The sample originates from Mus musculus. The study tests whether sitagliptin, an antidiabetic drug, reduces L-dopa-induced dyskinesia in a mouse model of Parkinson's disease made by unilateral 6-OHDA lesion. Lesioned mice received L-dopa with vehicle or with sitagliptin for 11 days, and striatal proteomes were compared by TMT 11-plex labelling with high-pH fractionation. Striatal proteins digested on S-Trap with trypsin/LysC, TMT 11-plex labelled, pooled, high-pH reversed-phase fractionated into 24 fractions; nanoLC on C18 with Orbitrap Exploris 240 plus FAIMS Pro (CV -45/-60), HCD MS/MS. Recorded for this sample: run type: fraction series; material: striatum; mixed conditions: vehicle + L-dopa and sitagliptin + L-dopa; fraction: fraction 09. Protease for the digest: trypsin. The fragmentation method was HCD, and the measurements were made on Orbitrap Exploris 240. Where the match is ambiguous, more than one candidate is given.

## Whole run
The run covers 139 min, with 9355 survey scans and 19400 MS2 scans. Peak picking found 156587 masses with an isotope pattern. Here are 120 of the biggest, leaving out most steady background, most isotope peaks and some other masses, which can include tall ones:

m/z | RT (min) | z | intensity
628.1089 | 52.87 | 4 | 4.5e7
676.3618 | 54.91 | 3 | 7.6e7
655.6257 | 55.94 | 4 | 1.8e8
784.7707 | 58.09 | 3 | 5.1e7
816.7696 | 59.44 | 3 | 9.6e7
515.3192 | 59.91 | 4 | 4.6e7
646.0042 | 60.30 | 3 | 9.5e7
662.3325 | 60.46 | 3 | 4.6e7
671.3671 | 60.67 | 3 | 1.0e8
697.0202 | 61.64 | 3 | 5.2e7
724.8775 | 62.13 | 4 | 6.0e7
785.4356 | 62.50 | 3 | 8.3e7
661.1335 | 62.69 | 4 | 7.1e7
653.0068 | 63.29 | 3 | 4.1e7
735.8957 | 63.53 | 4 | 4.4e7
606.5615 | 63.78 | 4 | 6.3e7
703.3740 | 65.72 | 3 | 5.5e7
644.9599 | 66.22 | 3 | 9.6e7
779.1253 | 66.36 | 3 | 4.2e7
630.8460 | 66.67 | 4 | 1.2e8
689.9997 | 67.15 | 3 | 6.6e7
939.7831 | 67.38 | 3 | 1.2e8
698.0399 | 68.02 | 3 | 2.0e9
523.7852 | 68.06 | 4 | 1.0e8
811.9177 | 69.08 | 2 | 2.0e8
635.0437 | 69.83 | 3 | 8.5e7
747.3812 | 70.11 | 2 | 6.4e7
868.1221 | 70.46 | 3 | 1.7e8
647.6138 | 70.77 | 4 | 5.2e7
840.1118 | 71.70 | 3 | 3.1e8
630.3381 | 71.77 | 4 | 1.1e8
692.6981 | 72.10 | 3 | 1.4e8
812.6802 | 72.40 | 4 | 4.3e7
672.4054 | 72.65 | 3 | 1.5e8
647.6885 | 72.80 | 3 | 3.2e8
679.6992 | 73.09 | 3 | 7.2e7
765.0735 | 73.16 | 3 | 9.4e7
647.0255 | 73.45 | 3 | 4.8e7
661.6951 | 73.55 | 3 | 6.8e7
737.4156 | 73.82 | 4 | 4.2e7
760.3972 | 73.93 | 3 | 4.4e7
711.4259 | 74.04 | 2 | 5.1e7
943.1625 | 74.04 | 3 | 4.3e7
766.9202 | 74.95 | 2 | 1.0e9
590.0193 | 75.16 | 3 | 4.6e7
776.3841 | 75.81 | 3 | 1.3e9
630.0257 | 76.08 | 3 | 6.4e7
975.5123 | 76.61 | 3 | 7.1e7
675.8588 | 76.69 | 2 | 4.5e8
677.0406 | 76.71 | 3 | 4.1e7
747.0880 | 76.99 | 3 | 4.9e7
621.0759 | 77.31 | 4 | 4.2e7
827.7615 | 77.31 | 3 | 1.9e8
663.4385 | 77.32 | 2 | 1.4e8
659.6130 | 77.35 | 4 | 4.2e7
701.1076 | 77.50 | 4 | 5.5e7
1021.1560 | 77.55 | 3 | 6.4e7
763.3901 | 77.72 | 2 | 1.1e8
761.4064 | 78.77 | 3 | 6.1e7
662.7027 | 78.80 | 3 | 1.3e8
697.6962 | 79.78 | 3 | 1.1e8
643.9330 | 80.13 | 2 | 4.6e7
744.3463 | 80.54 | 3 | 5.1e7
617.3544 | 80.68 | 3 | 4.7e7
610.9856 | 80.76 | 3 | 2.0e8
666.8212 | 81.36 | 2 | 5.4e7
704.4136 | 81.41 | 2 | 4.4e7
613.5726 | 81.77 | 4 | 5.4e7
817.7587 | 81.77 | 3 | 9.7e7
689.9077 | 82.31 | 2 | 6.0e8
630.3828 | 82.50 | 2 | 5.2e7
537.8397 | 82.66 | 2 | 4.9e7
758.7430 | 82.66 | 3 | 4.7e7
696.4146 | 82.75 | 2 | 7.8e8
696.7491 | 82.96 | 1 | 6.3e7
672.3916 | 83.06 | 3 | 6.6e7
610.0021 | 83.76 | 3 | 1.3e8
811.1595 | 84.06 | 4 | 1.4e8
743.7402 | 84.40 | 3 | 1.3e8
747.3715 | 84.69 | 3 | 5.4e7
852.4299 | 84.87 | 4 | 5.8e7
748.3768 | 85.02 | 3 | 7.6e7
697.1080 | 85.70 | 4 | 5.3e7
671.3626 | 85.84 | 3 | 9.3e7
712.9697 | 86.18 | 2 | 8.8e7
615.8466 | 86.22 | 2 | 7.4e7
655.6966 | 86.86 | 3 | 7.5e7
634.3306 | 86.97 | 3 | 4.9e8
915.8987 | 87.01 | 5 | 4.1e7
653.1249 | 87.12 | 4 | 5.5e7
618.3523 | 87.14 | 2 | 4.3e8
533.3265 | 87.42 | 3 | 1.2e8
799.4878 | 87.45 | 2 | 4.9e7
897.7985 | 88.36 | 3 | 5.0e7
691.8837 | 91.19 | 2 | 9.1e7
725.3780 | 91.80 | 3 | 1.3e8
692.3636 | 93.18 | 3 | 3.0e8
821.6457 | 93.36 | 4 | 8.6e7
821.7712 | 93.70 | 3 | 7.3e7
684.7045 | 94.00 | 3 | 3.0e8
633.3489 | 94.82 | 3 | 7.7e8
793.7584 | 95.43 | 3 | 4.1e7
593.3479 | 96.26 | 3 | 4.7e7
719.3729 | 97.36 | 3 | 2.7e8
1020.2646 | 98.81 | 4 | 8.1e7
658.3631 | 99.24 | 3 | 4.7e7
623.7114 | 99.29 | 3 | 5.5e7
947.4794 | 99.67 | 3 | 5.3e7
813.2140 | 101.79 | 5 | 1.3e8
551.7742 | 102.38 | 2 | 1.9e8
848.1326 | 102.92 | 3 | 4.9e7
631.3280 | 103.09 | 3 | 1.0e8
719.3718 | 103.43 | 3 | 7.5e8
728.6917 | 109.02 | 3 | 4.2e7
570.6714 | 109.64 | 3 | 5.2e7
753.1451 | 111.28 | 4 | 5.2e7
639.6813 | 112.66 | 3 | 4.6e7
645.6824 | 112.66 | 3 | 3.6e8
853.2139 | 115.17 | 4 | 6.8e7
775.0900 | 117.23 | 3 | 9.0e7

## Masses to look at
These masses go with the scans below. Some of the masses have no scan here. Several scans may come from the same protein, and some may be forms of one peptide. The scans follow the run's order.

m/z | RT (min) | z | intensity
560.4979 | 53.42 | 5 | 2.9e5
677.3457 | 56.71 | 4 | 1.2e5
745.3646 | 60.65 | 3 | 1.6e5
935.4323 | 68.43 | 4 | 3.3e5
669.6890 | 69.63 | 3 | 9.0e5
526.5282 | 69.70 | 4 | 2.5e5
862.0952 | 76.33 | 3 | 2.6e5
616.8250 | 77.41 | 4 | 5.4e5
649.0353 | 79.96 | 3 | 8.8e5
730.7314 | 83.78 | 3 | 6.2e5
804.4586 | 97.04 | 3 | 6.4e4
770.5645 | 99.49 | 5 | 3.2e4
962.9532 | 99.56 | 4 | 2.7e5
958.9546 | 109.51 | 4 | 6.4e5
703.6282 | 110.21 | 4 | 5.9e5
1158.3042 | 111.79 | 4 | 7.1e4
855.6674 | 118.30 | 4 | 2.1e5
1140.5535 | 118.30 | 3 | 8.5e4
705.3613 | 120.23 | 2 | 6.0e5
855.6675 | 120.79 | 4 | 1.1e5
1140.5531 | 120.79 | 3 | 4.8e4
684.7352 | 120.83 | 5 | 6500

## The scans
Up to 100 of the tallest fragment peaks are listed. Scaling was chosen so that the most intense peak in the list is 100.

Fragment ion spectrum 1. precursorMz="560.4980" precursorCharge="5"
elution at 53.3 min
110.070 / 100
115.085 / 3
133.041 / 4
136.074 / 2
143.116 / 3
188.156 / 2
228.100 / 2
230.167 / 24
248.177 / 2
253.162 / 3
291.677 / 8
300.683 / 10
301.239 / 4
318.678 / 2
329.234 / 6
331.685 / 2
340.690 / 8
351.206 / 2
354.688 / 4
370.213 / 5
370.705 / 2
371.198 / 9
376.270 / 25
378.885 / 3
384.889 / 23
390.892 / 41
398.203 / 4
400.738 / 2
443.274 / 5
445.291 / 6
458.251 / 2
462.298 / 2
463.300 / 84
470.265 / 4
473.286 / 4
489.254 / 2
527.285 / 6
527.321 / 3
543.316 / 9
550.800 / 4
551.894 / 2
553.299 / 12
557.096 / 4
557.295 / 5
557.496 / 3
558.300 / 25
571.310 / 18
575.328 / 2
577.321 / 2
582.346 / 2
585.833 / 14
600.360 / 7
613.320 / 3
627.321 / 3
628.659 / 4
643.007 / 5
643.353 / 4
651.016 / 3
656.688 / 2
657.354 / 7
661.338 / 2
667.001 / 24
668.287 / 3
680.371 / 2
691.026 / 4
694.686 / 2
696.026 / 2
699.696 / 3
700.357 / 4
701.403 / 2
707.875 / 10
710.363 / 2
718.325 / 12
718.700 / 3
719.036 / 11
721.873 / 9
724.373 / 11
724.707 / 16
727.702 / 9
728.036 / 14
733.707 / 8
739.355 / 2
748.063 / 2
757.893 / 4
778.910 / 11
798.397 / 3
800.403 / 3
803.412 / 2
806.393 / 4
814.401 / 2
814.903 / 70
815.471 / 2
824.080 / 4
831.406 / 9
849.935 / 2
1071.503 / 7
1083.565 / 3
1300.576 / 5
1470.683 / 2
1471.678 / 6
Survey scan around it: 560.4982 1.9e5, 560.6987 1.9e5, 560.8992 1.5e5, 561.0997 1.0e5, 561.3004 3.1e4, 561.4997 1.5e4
Matched peaks: y1+ +K(+229.16) at 376.270, y2+ +S at 463.300, y3+ +H at 600.360, y3++ at 300.683, y4+ +T at 701.403, y4++ at 351.206, y5++ +V at 400.738, y6++ +D at 458.251, y8++ +VR at 585.833, y8+++ at 390.892, y9++ +D at 643.353, y12++ +NEA at 800.403, y13++ +V at 849.935, y15+++ +LR at 656.688, y19+++ at 824.080, b1+ +(+229.16)-V at 329.234, b2+ +N at 443.274, b3+ +D at 558.300, b4+ +C(+57.02) at 718.325, b5+ +I at 831.406, b7++ +LR at 550.800, b9++ +VN at 657.354, b10++ +E at 721.873, b12++ +AD at 814.903, b14+++ +VR at 628.659, b15+++ +D at 667.001, b17+++ +VT at 733.707, y2-H2O+ at 445.291, y3-H2O+ at 582.346, y3-H2O++ at 291.677, y8-NH3++ at 577.321, b7-NH3+ at 1083.565, b12-NH3++ at 806.393, a1+ at 301.239, a5+ at 803.412, p-NH3^5 at 557.096, internal RVN at 370.213, internal DVR at 371.198, internal VRDV at 470.265, imm(H) at 110.070, imm(C(cam)) at 133.041, whole tag at 230.167, p-NH3^5 isotope at 557.295, p-NH3^5 2nd isotope at 557.496
Assignment: (+229.16)-VNDC(+57.02)ILRVNEADVRDVTHSK(+229.16) (0.99)
From: Disks large homolog 1 (Dlg1, Q811D0)

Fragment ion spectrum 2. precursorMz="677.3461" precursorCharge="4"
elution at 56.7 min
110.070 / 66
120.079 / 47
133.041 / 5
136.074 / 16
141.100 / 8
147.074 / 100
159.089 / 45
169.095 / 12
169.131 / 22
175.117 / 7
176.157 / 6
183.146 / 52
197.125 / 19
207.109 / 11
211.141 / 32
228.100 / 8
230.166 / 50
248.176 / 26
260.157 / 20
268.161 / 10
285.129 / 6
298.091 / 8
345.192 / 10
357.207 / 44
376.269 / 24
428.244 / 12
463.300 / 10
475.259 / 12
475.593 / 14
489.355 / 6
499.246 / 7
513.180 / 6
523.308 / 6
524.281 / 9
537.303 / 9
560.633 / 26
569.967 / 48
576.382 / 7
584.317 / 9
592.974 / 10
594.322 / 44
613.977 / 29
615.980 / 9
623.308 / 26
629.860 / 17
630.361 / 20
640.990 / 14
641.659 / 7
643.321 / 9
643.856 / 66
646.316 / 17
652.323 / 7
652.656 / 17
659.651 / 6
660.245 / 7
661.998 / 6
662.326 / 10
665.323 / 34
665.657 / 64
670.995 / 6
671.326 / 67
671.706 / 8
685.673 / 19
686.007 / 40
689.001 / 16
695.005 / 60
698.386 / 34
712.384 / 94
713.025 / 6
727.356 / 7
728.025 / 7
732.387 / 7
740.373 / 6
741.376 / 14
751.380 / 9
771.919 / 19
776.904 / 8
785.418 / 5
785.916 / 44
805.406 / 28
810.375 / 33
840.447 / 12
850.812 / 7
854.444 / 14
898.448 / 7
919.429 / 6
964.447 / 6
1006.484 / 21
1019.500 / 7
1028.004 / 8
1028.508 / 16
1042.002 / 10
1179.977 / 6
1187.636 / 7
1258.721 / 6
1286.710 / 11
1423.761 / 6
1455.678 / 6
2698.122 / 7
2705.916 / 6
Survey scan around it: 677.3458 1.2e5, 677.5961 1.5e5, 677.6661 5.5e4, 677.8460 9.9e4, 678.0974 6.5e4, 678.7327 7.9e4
Matched peaks: y1+ +Q at 147.074, y2+ +L at 260.157, y3+ +P at 357.207, y4+ +A at 428.244, b1+ +(+229.16)-D at 345.192, b5++ at 537.303, b6+ +N at 1187.636, b6++ at 594.322, b7+ +V at 1286.710, b7++ at 643.856, b8+ +H at 1423.761, b8++ at 712.384, b8+++ at 475.259, b9++ +F at 785.916, b9+++ at 524.281, b10++ +H at 854.444, b10+++ at 569.967, b11+++ +C(+57.02) at 623.308, b12+++ +S at 652.323, b13++ +G at 1006.484, b13+++ at 671.326, b14++ +A at 1042.002, b14+++ at 695.005, b15+++ +P at 727.356, internal AP-CO at 141.100, internal AP at 169.095, internal PV-CO at 169.131, internal PL-CO at 183.146, internal PV at 197.125, internal PL at 211.141, internal APV at 268.161, internal HF at 285.129, internal HC(+57.02) at 298.091, imm(H) at 110.070, imm(F) at 120.079, imm(C(cam)) at 133.041, imm(W) at 159.089, whole tag at 230.166, b8+++ isotope at 475.593
Assignment: (+229.16)-DGK(+229.16)WQNVHFHC(+57.02)SGAPVAPLQ (0.99)
From: Calcium/calmodulin-dependent protein kinase type II subunit beta (Camk2b, P28652)

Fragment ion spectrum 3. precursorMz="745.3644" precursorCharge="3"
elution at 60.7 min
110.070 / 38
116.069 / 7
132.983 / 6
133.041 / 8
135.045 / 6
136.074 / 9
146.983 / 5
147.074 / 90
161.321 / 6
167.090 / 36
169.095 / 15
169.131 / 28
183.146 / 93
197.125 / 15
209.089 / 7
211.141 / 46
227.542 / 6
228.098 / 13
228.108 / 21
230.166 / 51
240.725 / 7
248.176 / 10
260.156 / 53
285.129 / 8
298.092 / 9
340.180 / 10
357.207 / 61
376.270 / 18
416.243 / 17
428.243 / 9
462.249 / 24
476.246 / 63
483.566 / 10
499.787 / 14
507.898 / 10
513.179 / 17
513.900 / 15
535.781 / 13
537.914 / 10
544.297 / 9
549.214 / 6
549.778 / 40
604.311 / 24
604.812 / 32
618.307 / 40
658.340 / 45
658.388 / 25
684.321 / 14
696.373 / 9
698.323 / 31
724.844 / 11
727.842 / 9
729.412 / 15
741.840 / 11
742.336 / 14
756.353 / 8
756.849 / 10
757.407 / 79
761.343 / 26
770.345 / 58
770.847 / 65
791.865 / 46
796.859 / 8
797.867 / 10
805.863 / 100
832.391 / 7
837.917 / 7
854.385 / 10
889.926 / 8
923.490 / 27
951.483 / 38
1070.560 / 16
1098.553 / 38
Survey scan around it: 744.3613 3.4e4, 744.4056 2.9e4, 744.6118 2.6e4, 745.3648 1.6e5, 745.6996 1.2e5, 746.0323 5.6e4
Against scan 2, the neutral mass is about 472.28 Da lighter. Recurring here: scan 2's y1+, y2+, y3+ and y4+. Moved by the same mass, divided by the ion's charge: scan 2's b8+ to 951.483 (b5+ here), b8++ to 476.246 (b5++ here), b9++ to 549.778 (b6++ here), b10++ to 618.307 (b7++ here), b13++ to 770.345 (b10++ here).
Matched peaks: y1+ +Q at 147.074, y2+ +L at 260.156, y3+ +P at 357.207, y4+ +A at 428.243, b1+ +(+229.16)-W at 416.243, b2+ +Q at 544.297, b3+ +N at 658.340, b4+ +V at 757.407, b5+ +H(+57.02) at 951.483, b5++ at 476.246, b6+ +F at 1098.553, b6++ at 549.778, b7++ +H at 618.307, b8++ +C(+57.02) at 698.323, b9++ +S at 741.840, b10++ +G at 770.345, b11++ +A at 805.863, b12++ +P at 854.385, y3-NH3+ at 340.180, b10-H2O++ at 761.343, b11-H2O++ at 796.859, a4+ at 729.412, a5+ at 923.490, a6+ at 1070.560, internal AP at 169.095, internal PV-CO at 169.131, internal PL-CO at 183.146, internal PV at 197.125, internal PL at 211.141, internal FH at 285.129, internal HC(+57.02) at 298.092, imm(H) at 110.070, imm(C(cam)) at 133.041, whole tag at 230.166, b9++ isotope at 742.336, b10++ isotope at 770.847
Assignment: (+229.16)-WQNVH(+57.02)FHC(+57.02)SGAPVAPLQ (0.90)
From: Calcium/calmodulin-dependent protein kinase type II subunit beta (Camk2b, P28652)

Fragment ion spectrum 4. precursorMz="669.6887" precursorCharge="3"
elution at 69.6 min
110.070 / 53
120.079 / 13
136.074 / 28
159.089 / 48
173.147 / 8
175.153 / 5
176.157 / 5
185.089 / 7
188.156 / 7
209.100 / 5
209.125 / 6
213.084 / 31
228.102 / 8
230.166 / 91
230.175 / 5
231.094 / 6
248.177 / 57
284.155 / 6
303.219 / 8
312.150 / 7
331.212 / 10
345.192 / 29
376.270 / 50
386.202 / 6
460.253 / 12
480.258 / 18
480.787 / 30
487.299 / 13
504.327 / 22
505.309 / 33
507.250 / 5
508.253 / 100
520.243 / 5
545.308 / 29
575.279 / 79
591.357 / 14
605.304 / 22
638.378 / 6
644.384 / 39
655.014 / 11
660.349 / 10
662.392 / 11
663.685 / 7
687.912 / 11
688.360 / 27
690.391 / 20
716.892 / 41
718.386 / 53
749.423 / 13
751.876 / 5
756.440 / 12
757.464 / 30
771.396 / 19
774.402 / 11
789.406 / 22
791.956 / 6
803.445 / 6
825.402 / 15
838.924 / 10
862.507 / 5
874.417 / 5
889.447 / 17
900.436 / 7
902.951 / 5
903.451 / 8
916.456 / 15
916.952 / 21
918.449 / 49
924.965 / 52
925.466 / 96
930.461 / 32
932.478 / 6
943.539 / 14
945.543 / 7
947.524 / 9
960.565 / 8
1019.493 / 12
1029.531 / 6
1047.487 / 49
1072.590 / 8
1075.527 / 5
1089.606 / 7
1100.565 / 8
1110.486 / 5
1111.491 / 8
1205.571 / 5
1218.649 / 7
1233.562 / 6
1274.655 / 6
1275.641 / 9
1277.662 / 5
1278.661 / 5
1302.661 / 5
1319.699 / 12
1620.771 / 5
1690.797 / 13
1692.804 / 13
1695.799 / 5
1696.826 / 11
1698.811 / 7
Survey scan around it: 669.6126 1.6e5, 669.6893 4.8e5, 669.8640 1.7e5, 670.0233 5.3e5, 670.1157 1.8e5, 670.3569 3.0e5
Matched peaks: y1+ +K(+229.16) at 376.270, y2+ +E at 505.309, y5+ +WLR at 960.565, y5++ at 480.787, y6+ +E at 1089.606, y6++ at 545.308, y7+ +E at 1218.649, y8+ +T at 1319.699, y8++ at 660.349, y9++ +L at 716.892, y10++ +D at 774.402, y11++ +E at 838.924, b1+ +(+229.16)-T at 331.212, b2+ +E at 460.253, b3+ +D at 575.279, b4+ +L at 688.360, b5+ +T at 789.406, b6+ +E at 918.449, b7+ +E at 1047.487, b8+ +W at 1233.562, b10++ +LR at 751.876, y2-H2O+ at 487.299, y3-NH3+ at 644.384, y4-NH3+ at 757.464, y5-NH3+ at 943.539, y6-NH3+ at 1072.590, y8-NH3+ at 1302.661, b5-H2O+ at 771.396, b6-H2O+ at 900.436, a1+ at 303.219, a7+ at 1019.493, a8+ at 1205.571, p-H2O+++ at 663.685, imm(W) at 159.089, whole tag at 230.166
Assignment: (+229.16)-TEDLTEEWLREK(+229.16) (0.99)
From: Glia maturation factor beta (Gmfb, Q9CQI3)

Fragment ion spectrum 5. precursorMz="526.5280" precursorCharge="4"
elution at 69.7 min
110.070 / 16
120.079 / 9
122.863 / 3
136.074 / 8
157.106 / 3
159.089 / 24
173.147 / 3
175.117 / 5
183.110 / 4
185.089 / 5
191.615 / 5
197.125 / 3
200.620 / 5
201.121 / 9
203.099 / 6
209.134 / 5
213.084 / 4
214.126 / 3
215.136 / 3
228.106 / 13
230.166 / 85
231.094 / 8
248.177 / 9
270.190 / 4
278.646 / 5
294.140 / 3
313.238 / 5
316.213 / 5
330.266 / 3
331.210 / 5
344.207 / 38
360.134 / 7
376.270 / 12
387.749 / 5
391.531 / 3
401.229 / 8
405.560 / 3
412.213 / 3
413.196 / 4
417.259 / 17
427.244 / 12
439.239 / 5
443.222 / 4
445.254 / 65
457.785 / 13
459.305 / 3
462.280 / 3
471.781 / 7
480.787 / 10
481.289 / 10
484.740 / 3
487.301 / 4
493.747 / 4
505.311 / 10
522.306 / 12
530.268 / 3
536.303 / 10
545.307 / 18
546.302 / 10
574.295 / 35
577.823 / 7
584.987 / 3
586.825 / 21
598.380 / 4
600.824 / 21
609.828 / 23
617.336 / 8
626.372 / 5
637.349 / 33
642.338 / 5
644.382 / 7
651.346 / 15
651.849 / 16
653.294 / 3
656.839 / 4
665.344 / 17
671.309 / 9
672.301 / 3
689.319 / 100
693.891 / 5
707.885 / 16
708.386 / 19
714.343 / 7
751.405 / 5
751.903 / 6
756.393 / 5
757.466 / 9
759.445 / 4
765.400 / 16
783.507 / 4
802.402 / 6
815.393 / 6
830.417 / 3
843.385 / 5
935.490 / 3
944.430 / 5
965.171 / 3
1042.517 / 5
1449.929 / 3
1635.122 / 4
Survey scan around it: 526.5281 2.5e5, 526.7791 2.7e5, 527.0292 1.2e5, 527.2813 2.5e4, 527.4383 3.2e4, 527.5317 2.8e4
Compared with scan 4, the neutral mass is about 96.04 Da heavier. The peaks in common include that scan's y1+, y2+, y5++ and y6++.
Matched peaks: y1+ +K(+229.16) at 376.270, y2+ +E at 505.311, y3++ +R at 331.210, y4++ +L at 387.749, y5++ +W at 480.787, y6++ +E at 545.307, y7++ +E at 609.828, y8++ +T(-18.01) at 651.346, y9++ +L at 707.885, y10++ +D at 765.400, b1+ +(+229.16)-N at 344.207, b2+ +T at 445.254, b3+ +E at 574.295, b4+ +D at 689.319, b5+ +L at 802.402, y2-H2O+ at 487.301, y3-NH3+ at 644.382, y4-NH3+ at 757.466, y5-H2O++ at 471.781, y6-H2O++ at 536.303, y7-H2O++ at 600.824, y8-H2O++ at 642.338, y10-H2O++ at 756.393, b2-H2O+ at 427.244, b4-H2O+ at 671.309, a1+ at 316.213, a2+ at 417.259, a3+ at 546.302, internal T(-18.01)E-CO at 185.089, internal LT(-18.01) at 197.125, internal TE-CO at 203.099, internal T(-18.01)E at 213.084, internal TE at 231.094, internal LR at 270.190, imm(W) at 159.089, whole tag at 230.166, y5++ isotope at 481.289, y8++ isotope at 651.849, y9++ isotope at 708.386
Assignment: (+229.16)-NTEDLT(-18.01)EEWLREK(+229.16) (0.80)
From: Glia maturation factor beta (Gmfb, Q9CQI3), if the peptide is right

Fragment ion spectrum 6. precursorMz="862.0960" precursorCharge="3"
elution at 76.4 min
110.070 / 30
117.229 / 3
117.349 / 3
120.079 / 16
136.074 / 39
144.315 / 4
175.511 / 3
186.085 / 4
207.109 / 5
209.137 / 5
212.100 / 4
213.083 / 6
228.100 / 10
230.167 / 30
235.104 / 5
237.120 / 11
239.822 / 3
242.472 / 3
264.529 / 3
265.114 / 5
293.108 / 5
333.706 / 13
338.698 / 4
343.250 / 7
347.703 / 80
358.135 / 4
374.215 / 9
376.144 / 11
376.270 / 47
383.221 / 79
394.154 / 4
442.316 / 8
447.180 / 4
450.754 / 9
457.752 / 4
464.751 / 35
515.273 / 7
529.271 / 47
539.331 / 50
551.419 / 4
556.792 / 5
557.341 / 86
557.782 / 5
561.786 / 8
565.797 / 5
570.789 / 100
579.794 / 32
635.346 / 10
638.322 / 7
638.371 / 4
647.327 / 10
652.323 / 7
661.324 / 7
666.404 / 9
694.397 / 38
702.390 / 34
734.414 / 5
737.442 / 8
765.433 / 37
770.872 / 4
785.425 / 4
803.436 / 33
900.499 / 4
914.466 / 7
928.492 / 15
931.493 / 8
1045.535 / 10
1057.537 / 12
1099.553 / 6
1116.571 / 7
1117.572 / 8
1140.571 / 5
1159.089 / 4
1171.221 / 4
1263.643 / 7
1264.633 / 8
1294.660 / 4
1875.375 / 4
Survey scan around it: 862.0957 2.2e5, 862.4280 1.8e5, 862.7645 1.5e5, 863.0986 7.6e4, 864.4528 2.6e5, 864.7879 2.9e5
Matched peaks: y1+ +K(+229.16) at 376.270, y2+ +Y at 539.331, y3+ +Y at 702.390, y4+ +T at 803.436, y5+ +Q at 931.493, y6+ +N at 1045.535, y7+ +A at 1116.571, y8+ +F at 1263.643, b1+ +(+229.16)-L at 343.250, b2+ +V at 442.316, b3+ +D at 557.341, b4+ +H at 694.397, b4++ at 347.703, b5+ +A at 765.433, b5++ at 383.221, b6+ +Y at 928.492, b6++ at 464.751, b7+ +E at 1057.537, b7++ at 529.271, b8++ +T at 579.794, b9++ +Y at 661.324, y4-H2O+ at 785.425, y5-NH3+ at 914.466, y7-NH3+ at 1099.553, b4-H2O++ at 338.698, b5-H2O++ at 374.215, b8-H2O+ at 1140.571, b8-H2O++ at 570.789, b9-H2O++ at 652.323, a4+ at 666.404, a5+ at 737.442, a6+ at 900.499, internal AN at 186.085, internal AY-CO at 207.109, internal AY at 235.104, internal TY-CO at 237.120, internal TY at 265.114, internal YE at 293.108, internal YET-H2O at 376.144, internal YET at 394.154, imm(H) at 110.070, imm(F) at 120.079, imm(Y) at 136.074, whole tag at 230.167, y7+ isotope at 1117.572
Assignment: (+229.16)-LVDHAYETYFANQTYYK(+229.16) (0.99)
From: ATP-binding cassette sub-family D member 2 (Abcd2, Q61285)

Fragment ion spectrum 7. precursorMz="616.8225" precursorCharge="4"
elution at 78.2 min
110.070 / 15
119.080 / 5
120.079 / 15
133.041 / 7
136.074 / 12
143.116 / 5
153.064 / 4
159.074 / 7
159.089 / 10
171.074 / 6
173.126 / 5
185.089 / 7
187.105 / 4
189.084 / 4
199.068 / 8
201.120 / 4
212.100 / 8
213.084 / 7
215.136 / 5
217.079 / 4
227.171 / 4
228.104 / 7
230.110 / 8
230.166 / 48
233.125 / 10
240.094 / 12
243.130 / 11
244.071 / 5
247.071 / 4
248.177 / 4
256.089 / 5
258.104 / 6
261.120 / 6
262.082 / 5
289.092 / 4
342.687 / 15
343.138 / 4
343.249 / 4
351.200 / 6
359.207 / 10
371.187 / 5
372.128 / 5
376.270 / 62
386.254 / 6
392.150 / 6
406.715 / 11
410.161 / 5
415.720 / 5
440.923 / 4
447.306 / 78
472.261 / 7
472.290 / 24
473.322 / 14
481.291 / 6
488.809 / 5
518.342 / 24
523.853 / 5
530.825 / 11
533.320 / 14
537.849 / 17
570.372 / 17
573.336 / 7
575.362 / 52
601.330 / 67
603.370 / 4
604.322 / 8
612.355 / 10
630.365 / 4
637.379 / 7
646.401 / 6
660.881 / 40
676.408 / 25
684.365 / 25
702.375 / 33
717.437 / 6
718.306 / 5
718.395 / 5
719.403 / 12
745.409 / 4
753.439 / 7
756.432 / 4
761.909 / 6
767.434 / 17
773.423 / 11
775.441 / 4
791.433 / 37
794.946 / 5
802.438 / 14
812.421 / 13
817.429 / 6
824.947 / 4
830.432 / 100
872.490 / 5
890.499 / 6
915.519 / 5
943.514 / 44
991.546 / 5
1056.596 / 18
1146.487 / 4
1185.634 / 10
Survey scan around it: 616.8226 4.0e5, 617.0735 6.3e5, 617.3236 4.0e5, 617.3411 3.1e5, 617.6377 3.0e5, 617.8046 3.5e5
Matched peaks: y1+ +K(+229.16) at 376.270, y2+ +A at 447.306, y3+ +A at 518.342, y4+ +G at 575.362, y5+ +T at 676.408, y6+ +D at 791.433, y7+ +V at 890.499, y8+ +T at 991.546, b1+ +(+229.16)-E at 359.207, b2+ +L at 472.290, b3+ +E at 601.330, b4+ +T at 702.375, b5+ +Q at 830.432, b6+ +L at 943.514, b7+ +L at 1056.596, b8+ +E at 1185.634, y6-H2O+ at 773.423, y7-H2O+ at 872.490, b4-H2O+ at 684.365, b5-H2O+ at 812.421, a3+ at 573.336, a5+ at 802.438, a6+ at 915.519, internal TG at 159.074, internal TV-CO at 173.126, internal DT-CO at 189.084, internal DT-H2O at 199.068, internal TV at 201.120, internal TQ-H2O at 212.100, internal LE-CO at 215.136, internal DT at 217.079, internal LL at 227.171, internal TQ at 230.110, internal EQ-H2O at 240.094, internal LE at 243.130, internal C(+57.02)T-H2O at 244.071, internal EQ at 258.104, internal C(+57.02)T at 262.082, internal QC(+57.02) at 289.092, internal LEQ at 371.187, imm(C(cam)) at 133.041, whole tag at 230.166
Assignment: (+229.16)-ELETQLLEQC(+57.02)TVDTGAAK(+229.16) (0.99)
From: Actin-related protein 10 (Actr10, Q9QZB7)

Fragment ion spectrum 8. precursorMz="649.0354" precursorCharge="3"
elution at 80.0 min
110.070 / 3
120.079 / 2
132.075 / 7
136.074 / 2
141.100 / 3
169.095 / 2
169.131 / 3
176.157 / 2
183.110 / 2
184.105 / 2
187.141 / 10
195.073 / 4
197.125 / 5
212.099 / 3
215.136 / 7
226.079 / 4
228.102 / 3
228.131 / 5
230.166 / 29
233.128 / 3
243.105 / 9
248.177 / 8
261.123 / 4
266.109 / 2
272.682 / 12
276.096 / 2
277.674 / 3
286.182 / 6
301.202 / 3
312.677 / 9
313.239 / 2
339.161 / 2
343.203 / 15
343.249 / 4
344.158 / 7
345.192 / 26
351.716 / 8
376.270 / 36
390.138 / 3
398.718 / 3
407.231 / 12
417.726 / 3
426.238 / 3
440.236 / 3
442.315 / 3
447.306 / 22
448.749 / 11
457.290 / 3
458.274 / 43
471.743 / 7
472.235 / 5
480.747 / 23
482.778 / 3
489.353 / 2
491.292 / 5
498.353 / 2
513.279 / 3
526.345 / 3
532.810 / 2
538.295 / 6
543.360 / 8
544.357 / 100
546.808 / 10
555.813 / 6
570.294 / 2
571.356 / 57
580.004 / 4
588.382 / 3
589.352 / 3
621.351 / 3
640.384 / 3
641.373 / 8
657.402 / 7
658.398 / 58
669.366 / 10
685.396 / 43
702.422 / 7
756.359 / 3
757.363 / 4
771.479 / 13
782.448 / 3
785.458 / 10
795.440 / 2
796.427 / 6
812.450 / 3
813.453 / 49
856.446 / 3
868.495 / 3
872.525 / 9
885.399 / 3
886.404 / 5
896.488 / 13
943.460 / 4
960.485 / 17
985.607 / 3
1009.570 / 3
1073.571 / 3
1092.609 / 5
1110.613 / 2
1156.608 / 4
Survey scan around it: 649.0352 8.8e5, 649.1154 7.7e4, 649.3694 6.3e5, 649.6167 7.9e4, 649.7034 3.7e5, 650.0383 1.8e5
Matched peaks: y1+ +K(+229.16) at 376.270, y2+ +A at 447.306, y3+ +P at 544.357, y3++ at 272.682, y4+ +N at 658.398, y5+ +I at 771.479, y6+ +T at 872.525, y7+ +L at 985.607, b1+ +(+229.16)-N(+0.98) at 345.192, b2+ +L at 458.274, b3+ +I at 571.356, b4+ +N at 685.396, b5+ +Q at 813.453, b6+ +M(+15.99) at 960.485, b7+ +L at 1073.571, y3-H2O+ at 526.345, y4-H2O+ at 640.384, y4-NH3+ at 641.373, b5-H2O+ at 795.440, b5-NH3+ at 796.427, b6-CH4SO+ at 896.488, b6-NH3+ at 943.460, b7-CH4SO+ at 1009.570, b8-CH4SO+ at 1110.613, b8-H2O+ at 1156.608, a3+ at 543.360, a4+ at 657.402, a5+ at 785.458, internal PA-CO at 141.100, internal PA at 169.095, internal NP-CO at 184.105, internal LT-CO at 187.141, internal LT-H2O at 197.125, internal NP at 212.099, internal LT at 215.136, internal IN at 228.131, internal M(+15.99)L-CO at 233.128, internal NQ at 243.105, internal M(+15.99)L at 261.123, internal QM(+15.99) at 276.096, internal NQM(+15.99) at 390.138, whole tag at 230.166
Assignment: (+229.16)-N(+0.98)LINQM(+15.99)LTINPAK(+229.16) (0.99)
From: Calcium/calmodulin-dependent protein kinase type II subunit beta (Camk2b, P28652) (or a close relative)

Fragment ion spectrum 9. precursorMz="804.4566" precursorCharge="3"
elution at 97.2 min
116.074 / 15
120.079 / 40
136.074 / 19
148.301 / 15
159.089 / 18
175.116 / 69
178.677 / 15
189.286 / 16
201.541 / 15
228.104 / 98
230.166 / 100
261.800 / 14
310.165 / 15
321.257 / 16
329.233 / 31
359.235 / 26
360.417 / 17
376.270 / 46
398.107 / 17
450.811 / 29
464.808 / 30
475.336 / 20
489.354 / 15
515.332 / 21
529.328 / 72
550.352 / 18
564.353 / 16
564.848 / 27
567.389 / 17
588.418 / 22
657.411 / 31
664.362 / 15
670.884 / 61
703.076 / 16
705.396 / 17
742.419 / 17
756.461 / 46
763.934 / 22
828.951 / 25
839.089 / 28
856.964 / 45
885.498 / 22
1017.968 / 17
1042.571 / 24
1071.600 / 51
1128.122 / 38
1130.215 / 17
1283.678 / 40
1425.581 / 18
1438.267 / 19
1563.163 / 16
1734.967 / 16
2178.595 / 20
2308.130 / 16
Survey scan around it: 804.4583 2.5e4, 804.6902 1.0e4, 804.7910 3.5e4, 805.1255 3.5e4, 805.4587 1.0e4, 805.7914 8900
Matched peaks: y1+ +R at 175.116, y3+ +AL at 359.235, y7+ at 756.461, y8+ +E at 885.498, y10+ +SV at 1071.600, y12+ +PD at 1283.678, b1+ +(+229.16)-V at 329.233, b4++ +LK(+229.16)E at 464.808, b5++ +Q(+0.98) at 529.328, b6++ +A at 564.848, b8++ +PD at 670.884, b10++ +SV at 763.934, b12++ +EG at 856.964, b9-H2O++ at 705.396, whole tag at 230.166
Assignment: (+229.16)-VLK(+229.16)EQ(+0.98)APDSVEGLLNALR (0.99)
From: CYFIP-related Rac1 interactor A (Cyria, Q8BHZ0)

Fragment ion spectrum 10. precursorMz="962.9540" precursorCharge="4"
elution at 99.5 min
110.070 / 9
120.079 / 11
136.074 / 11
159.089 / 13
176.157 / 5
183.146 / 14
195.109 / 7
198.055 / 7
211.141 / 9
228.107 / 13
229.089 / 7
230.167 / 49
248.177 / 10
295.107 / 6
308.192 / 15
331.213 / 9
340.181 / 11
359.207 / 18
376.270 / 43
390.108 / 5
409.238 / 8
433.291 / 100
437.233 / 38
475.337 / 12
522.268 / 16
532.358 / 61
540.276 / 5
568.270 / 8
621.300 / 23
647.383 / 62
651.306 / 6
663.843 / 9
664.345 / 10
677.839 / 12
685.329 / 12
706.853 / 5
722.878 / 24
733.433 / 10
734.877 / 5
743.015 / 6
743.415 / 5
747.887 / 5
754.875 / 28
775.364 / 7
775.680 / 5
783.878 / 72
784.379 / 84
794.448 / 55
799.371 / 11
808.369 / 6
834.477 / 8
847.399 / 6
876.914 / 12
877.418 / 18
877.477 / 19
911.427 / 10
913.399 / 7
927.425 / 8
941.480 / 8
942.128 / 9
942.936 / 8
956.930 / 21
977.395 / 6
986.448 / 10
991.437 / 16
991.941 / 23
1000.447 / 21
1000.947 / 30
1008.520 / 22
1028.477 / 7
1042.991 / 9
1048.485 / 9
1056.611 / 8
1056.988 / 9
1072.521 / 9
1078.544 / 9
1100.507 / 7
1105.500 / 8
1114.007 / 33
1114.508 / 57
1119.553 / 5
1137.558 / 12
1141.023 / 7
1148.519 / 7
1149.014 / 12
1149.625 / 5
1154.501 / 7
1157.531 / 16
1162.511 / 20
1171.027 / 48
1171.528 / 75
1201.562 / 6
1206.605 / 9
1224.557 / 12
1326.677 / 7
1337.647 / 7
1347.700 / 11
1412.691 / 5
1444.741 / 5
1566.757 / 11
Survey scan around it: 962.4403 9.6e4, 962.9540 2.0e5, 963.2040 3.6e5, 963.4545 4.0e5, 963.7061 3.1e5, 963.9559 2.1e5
Matched peaks: y1+ +K(+229.16) at 376.270, y2+ +G at 433.291, y3+ +V at 532.358, y4+ +D at 647.383, y5+ +F at 794.448, y6+ +M(+15.99) at 941.480, y7+ +M at 1072.521, y8+ +E at 1201.562, y11++ +PPL at 754.875, b1+ +(+229.16)-E at 359.207, b2+ +Y at 522.268, b3+ +Y at 685.329, b4+ +N at 799.371, b5+ +Q at 927.425, b6+ +T at 1028.477, b8++ +GR at 621.300, b9++ +I at 677.839, b11+ +PD at 1566.757, b11++ at 783.878, b12++ +W at 876.914, b13++ +C(+57.02) at 956.930, b14++ +S at 1000.447, b15++ +L at 1056.988, b16++ +N at 1114.007, b17++ +N at 1171.027, y7-CH4SO+ at 1008.520, y8-CH4SO+ at 1137.558, y10-CH4SO+ at 1347.700, y11-CH4SO+ at 1444.741, y11-CH4SO++ at 722.878, b8-NH3+ at 1224.557, b9-NH3+ at 1337.647, b11-NH3++ at 775.364, b14-H2O++ at 991.437, b14-NH3++ at 991.941, b16-NH3++ at 1105.500, b17-NH3++ at 1162.511, a1+ at 331.213, internal IP-CO at 183.146, internal PP at 195.109, internal IP at 211.141, internal NN at 229.089, internal M(+15.99)F at 295.107, internal PPL at 308.192, internal PLE at 340.181, internal PPLE at 437.233, internal PPLEM at 568.270, imm(F) at 120.079, imm(Y) at 136.074, imm(W) at 159.089, whole tag at 230.167, b11++ isotope at 784.379, b12++ isotope at 877.418, b14++ isotope at 1000.947, b16++ isotope at 1114.508, b17++ isotope at 1171.528
Assignment: (+229.16)-EYYNQTGRIPDWC(+57.02)SLNNPPLEMM(+15.99)FDVGK(+229.16) (0.90) or (+229.16)-EYYNQTGRIPDWC(+57.02)SLNNPPLEM(+15.99)MFDVGK(+229.16) (0.10)
The peaks do not settle the modification site.
From: Actin-related protein 10 (Actr10, Q9QZB7)

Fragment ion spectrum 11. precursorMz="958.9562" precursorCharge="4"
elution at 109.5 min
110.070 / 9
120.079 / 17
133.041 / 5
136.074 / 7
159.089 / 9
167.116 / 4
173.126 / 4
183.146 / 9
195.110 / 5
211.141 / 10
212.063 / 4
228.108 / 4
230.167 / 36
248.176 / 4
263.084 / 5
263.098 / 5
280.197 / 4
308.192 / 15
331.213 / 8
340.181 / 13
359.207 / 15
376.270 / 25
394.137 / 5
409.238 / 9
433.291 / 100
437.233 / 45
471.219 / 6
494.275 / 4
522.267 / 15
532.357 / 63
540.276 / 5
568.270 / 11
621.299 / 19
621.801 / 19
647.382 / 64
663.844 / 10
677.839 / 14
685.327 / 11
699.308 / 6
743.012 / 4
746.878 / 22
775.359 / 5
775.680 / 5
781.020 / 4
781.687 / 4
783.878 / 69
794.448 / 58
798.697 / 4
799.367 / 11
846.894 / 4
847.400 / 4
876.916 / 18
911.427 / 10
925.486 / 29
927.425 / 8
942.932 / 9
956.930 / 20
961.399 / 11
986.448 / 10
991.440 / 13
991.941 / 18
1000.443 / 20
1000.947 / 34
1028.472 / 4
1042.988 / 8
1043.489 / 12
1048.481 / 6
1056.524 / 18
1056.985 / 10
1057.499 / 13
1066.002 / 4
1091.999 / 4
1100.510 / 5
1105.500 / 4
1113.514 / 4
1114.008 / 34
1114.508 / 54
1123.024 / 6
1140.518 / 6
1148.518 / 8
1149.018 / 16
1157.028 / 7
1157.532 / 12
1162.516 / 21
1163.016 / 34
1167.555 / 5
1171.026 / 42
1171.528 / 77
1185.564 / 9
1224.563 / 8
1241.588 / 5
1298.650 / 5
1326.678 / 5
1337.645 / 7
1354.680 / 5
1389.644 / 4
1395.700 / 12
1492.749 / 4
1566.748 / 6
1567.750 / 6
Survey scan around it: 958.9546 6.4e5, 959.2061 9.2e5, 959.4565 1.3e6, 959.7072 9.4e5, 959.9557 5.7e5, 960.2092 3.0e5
Compared with scan 10, the neutral mass is about 15.99 Da lighter. The peaks in common include that scan's b15++, b16++, b17++, y1+, y2+, y3+, y4+ and y5+. Moved by the same mass, divided by the ion's charge: scan 10's y6+ to 925.486, y7+ to 1056.524, y8+ to 1185.564, y11++ to 746.878.
Matched peaks: y1+ +K(+229.16) at 376.270, y2+ +G at 433.291, y3+ +V at 532.357, y4+ +D at 647.382, y5+ +F at 794.448, y6+ +M at 925.486, y7+ +M at 1056.524, y8+ +E at 1185.564, y9+ +L at 1298.650, y10+ +P at 1395.700, y11+ +P at 1492.749, y11++ at 746.878, b1+ +(+229.16)-E at 359.207, b2+ +Y at 522.267, b3+ +Y at 685.327, b4+ +N at 799.367, b5+ +Q at 927.425, b6+ +T at 1028.472, b8+ +GR at 1241.588, b8++ at 621.299, b9+ +I at 1354.680, b9++ at 677.839, b11+ +PD at 1566.748, b11++ at 783.878, b12++ +W at 876.916, b13++ +C(+57.02) at 956.930, b14++ +S at 1000.443, b15++ +L at 1056.985, b16++ +N at 1114.008, b17++ +N at 1171.026, y8-H2O+ at 1167.555, b8-NH3+ at 1224.563, b9-NH3+ at 1337.645, b11-NH3++ at 775.359, b14-H2O++ at 991.440, b14-NH3++ at 991.941, b15-NH3++ at 1048.481, b16-NH3++ at 1105.500, b17-NH3++ at 1162.516, a1+ at 331.213, a2+ at 494.275, a9+ at 1326.678, internal PP-CO at 167.116, internal IP-CO at 183.146, internal PP at 195.110, internal IP at 211.141, internal MM at 263.084, internal FD at 263.098, internal PPL at 308.192, internal PLE at 340.181, internal MFD at 394.137, internal PPLE at 437.233, internal PLEM at 471.219, internal PPLEM at 568.270, internal PPLEMM at 699.308, imm(F) at 120.079, imm(C(cam)) at 133.041, imm(Y) at 136.074, imm(W) at 159.089, whole tag at 230.167, b8++ isotope at 621.801, b14++ isotope at 1000.947, b16++ isotope at 1114.508, b17-NH3++ isotope at 1163.016, b17++ isotope at 1171.528, b11+ isotope at 1567.750
Assignment: (+229.16)-EYYNQTGRIPDWC(+57.02)SLNNPPLEMMFDVGK(+229.16) (0.99)
From: Actin-related protein 10 (Actr10, Q9QZB7)

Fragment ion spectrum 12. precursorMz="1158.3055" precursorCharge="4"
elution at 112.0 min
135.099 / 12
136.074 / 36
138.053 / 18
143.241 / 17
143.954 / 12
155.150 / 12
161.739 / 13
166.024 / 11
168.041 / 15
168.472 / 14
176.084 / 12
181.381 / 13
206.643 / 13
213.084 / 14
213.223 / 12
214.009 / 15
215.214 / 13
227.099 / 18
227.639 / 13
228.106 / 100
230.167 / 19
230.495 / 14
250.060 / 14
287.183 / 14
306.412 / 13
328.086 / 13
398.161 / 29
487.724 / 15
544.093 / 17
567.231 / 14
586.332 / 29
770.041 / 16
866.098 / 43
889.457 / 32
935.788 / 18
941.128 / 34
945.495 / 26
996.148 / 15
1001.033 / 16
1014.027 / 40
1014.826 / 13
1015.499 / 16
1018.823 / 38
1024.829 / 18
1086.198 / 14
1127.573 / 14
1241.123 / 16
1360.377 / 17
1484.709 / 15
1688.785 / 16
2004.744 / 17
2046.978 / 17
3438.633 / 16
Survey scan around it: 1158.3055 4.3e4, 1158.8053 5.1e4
Matched peaks: none
Assignment: none found

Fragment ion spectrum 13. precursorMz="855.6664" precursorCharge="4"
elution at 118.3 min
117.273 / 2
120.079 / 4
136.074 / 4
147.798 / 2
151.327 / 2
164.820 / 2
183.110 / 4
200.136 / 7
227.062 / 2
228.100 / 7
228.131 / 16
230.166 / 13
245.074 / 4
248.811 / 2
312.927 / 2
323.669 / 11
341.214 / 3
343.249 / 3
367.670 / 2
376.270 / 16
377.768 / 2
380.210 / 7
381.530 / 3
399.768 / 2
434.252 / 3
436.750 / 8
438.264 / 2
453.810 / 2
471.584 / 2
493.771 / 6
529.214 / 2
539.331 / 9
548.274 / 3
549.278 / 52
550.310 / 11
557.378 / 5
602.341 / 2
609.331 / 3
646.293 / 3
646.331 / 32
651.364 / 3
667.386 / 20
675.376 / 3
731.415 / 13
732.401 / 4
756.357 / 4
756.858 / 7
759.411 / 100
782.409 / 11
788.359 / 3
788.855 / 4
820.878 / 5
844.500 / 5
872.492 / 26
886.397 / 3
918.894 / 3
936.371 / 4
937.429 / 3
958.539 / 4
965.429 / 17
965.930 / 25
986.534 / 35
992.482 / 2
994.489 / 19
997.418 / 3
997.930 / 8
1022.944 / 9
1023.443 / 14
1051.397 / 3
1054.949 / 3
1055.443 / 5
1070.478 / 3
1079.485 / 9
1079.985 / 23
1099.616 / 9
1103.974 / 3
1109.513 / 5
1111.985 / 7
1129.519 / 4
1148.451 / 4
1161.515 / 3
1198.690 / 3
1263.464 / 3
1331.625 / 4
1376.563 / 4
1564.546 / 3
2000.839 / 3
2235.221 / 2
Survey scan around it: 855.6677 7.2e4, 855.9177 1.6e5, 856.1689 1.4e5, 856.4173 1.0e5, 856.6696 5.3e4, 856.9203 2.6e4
Matched peaks: y1+ +K(+229.16) at 376.270, y2+ +Y at 539.331, y3+ +Q at 667.386, y4+ +D at 782.409, y6+ +PD at 994.489, y7+ +D at 1109.513, y10++ +YM(+15.99)R at 788.359, y15++ at 1054.949, b2+ +(+229.16)-GF at 434.252, b3+ +D at 549.278, b4+ +P at 646.331, b5+ +L at 759.411, b6+ +L at 872.492, b7+ +N at 986.534, b8+ +L at 1099.616, b9+ +V at 1198.690, y10-CH4SO++ at 756.357, y15-CH4SO++ at 1022.944, a5+ at 731.415, a6+ at 844.500, a7+ at 958.539, internal LN-CO at 200.136, internal LN at 228.131, internal LLN at 341.214, internal PLLN at 438.264, imm(F) at 120.079, imm(Y) at 136.074, whole tag at 230.166, y10++ isotope at 788.855, y15-CH4SO++ isotope at 1023.443, y15++ isotope at 1055.443
Assignment: (+229.16)-GFDPLLNLVLDGTMEYM(+15.99)RDPDDQYK(+229.16) (0.85) or (+229.16)-GFDPLLNLVLDGTM(+15.99)EYMRDPDDQYK(+229.16) (0.10)
The peaks do not settle the modification site.
From: U6 snRNA-associated Sm-like protein LSm7 (Lsm7, Q9CQQ8)

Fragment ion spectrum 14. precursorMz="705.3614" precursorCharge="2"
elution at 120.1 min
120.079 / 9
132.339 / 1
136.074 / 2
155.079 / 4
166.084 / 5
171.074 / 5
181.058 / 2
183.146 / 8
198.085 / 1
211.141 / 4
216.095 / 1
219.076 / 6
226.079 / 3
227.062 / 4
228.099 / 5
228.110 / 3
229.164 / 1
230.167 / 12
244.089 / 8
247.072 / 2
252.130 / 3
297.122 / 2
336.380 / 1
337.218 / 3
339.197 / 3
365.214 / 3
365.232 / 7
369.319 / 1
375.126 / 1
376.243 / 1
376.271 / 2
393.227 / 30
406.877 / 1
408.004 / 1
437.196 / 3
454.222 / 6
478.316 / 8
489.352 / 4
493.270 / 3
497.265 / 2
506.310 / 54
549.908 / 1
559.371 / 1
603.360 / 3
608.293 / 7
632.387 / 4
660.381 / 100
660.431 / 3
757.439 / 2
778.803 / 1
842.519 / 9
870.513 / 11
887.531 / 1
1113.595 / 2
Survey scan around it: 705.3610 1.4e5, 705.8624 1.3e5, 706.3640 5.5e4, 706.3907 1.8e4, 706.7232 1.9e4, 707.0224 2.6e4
Matched peaks: y1+ +F at 166.084, y2+ +M at 297.122, b1+ +(+229.16)-Y at 393.227, b2+ +L at 506.310, b3+ +P at 603.360, b4+ +G at 660.381, b5+ +P at 757.439, b6+ +L at 870.513, b8+ +QD at 1113.595, a1+ at 365.232, a2+ at 478.316, a4+ at 632.387, a6+ at 842.519, internal PG at 155.079, internal LP-CO at 183.146, internal LP at 211.141, internal QD-CO at 216.095, internal DM-CO at 219.076, internal QD at 244.089, internal DM at 247.072, internal PGP at 252.130, internal PLQ at 339.197, internal LPGP at 365.214, internal QDM at 375.126, internal PLQD at 454.222, internal PGPLQ at 493.270, internal PGPLQD at 608.293, imm(F) at 120.079, imm(Y) at 136.074, whole tag at 230.167
Assignment: (+229.16)-YLPGPLQDMF (0.99)
From: Complexin-1 (Cplx1, P63040) (or a close relative)

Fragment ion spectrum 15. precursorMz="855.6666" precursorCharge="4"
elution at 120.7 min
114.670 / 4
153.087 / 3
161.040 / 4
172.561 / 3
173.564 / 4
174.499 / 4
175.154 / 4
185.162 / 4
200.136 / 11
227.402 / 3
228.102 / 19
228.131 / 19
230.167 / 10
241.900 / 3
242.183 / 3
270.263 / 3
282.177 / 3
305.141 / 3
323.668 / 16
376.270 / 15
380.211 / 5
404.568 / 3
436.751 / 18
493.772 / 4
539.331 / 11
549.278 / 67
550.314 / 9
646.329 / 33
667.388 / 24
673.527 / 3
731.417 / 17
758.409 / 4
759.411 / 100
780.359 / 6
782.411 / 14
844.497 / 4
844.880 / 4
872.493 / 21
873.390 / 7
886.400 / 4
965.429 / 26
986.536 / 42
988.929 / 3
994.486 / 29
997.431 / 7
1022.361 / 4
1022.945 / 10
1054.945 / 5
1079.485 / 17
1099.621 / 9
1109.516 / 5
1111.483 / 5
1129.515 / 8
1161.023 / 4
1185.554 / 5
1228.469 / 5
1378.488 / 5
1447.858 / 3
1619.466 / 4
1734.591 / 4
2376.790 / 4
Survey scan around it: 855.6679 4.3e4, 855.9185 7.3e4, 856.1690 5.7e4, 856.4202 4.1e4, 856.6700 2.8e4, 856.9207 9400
The same precursor as scan 13, but 2 min later. A modification may sit on another residue here, which would move the fragments between the two sites. The peaks in common include that scan's b8+, y1+, y2+, y3+, y4+, y6+, y7+ and y15++.
Matched peaks: y1+ +K(+229.16) at 376.270, y2+ +Y at 539.331, y3+ +Q at 667.388, y4+ +D at 782.411, y6+ +PD at 994.486, y7+ +D at 1109.516, y10++ +YMR at 780.359, y11++ +E at 844.880, y14++ +GTM(+15.99) at 997.431, y15++ +D at 1054.945, y16++ +L at 1111.483, y17++ +V at 1161.023, b3+ +(+229.16)-GFD at 549.278, b4+ +P at 646.329, b5+ +L at 759.411, b6+ +L at 872.493, b7+ +N at 986.536, b8+ +L at 1099.621, y14-CH4SO++ at 965.429, y15-CH4SO++ at 1022.945, y16-CH4SO++ at 1079.485, a5+ at 731.417, a6+ at 844.497, internal LN-CO at 200.136, internal LN at 228.131, whole tag at 230.167
Assignment: (+229.16)-GFDPLLNLVLDGTM(+15.99)EYMRDPDDQYK(+229.16) (0.98)
From: U6 snRNA-associated Sm-like protein LSm7 (Lsm7, Q9CQQ8)

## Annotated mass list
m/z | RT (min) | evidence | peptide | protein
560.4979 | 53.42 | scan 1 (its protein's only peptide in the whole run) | (+229.16)-VNDC(+57.02)ILRVNEADVRDVTHSK(+229.16) | Dlg1 (rests on one peptide)
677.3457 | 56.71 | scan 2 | (+229.16)-DGK(+229.16)WQNVHFHC(+57.02)SGAPVAPLQ | Camk2b
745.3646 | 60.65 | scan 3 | (+229.16)-WQNVH(+57.02)FHC(+57.02)SGAPVAPLQ | Camk2b
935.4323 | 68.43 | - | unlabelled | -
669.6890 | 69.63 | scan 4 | (+229.16)-TEDLTEEWLREK(+229.16) | Gmfb
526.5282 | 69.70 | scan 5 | (+229.16)-NTEDLT(-18.01)EEWLREK(+229.16) (uncertain) | Gmfb, if the peptide is right
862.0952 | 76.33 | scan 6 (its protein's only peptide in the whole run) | (+229.16)-LVDHAYETYFANQTYYK(+229.16) | Abcd2 (rests on one peptide)
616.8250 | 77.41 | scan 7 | (+229.16)-ELETQLLEQC(+57.02)TVDTGAAK(+229.16) | Actr10
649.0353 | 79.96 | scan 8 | (+229.16)-N(+0.98)LINQM(+15.99)LTINPAK(+229.16) | Camk2b (or a close relative)
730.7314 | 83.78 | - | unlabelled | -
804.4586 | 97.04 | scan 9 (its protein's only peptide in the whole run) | (+229.16)-VLK(+229.16)EQ(+0.98)APDSVEGLLNALR | Cyria (rests on one peptide)
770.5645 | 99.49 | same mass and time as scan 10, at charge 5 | (+229.16)-EYYNQTGRIPDWC(+57.02)SLNNPPLEMM(+15.99)FDVGK(+229.16) (site uncertain) | Actr10
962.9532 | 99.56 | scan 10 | (+229.16)-EYYNQTGRIPDWC(+57.02)SLNNPPLEMM(+15.99)FDVGK(+229.16) (site uncertain) | Actr10
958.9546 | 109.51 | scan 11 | (+229.16)-EYYNQTGRIPDWC(+57.02)SLNNPPLEMMFDVGK(+229.16) | Actr10
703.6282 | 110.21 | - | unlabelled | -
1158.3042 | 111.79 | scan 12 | unlabelled | -
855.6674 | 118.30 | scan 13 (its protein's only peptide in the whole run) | (+229.16)-GFDPLLNLVLDGTMEYM(+15.99)RDPDDQYK(+229.16) (site uncertain) | Lsm7 (rests on one peptide)
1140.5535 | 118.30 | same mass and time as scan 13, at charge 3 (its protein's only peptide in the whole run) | (+229.16)-GFDPLLNLVLDGTMEYM(+15.99)RDPDDQYK(+229.16) (site uncertain) | Lsm7 (rests on one peptide)
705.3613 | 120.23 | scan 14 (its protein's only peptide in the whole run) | (+229.16)-YLPGPLQDMF | Cplx1 (or a close relative) (rests on one peptide)
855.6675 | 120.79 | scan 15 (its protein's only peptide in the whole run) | (+229.16)-GFDPLLNLVLDGTM(+15.99)EYMRDPDDQYK(+229.16) | Lsm7 (rests on one peptide)
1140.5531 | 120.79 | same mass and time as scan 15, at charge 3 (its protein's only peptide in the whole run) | (+229.16)-GFDPLLNLVLDGTM(+15.99)EYMRDPDDQYK(+229.16) | Lsm7 (rests on one peptide)
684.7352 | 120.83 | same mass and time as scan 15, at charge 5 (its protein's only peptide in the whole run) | (+229.16)-GFDPLLNLVLDGTM(+15.99)EYMRDPDDQYK(+229.16) | Lsm7 (rests on one peptide)

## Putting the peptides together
- Scans 2, 3 and 8: 3 peptides of Calcium/calmodulin-dependent protein kinase type II subunit beta (Camk2b, P28652). These scans cover residues 247-259 and 523-542 of its 542 residues. 1 of the peptides could also come from a close relative.
- Scans 7, 10 and 11: 2 peptides of Actin-related protein 10 (Actr10, Q9QZB7). These scans cover residues 174-191 and 376-403 of its 417 residues.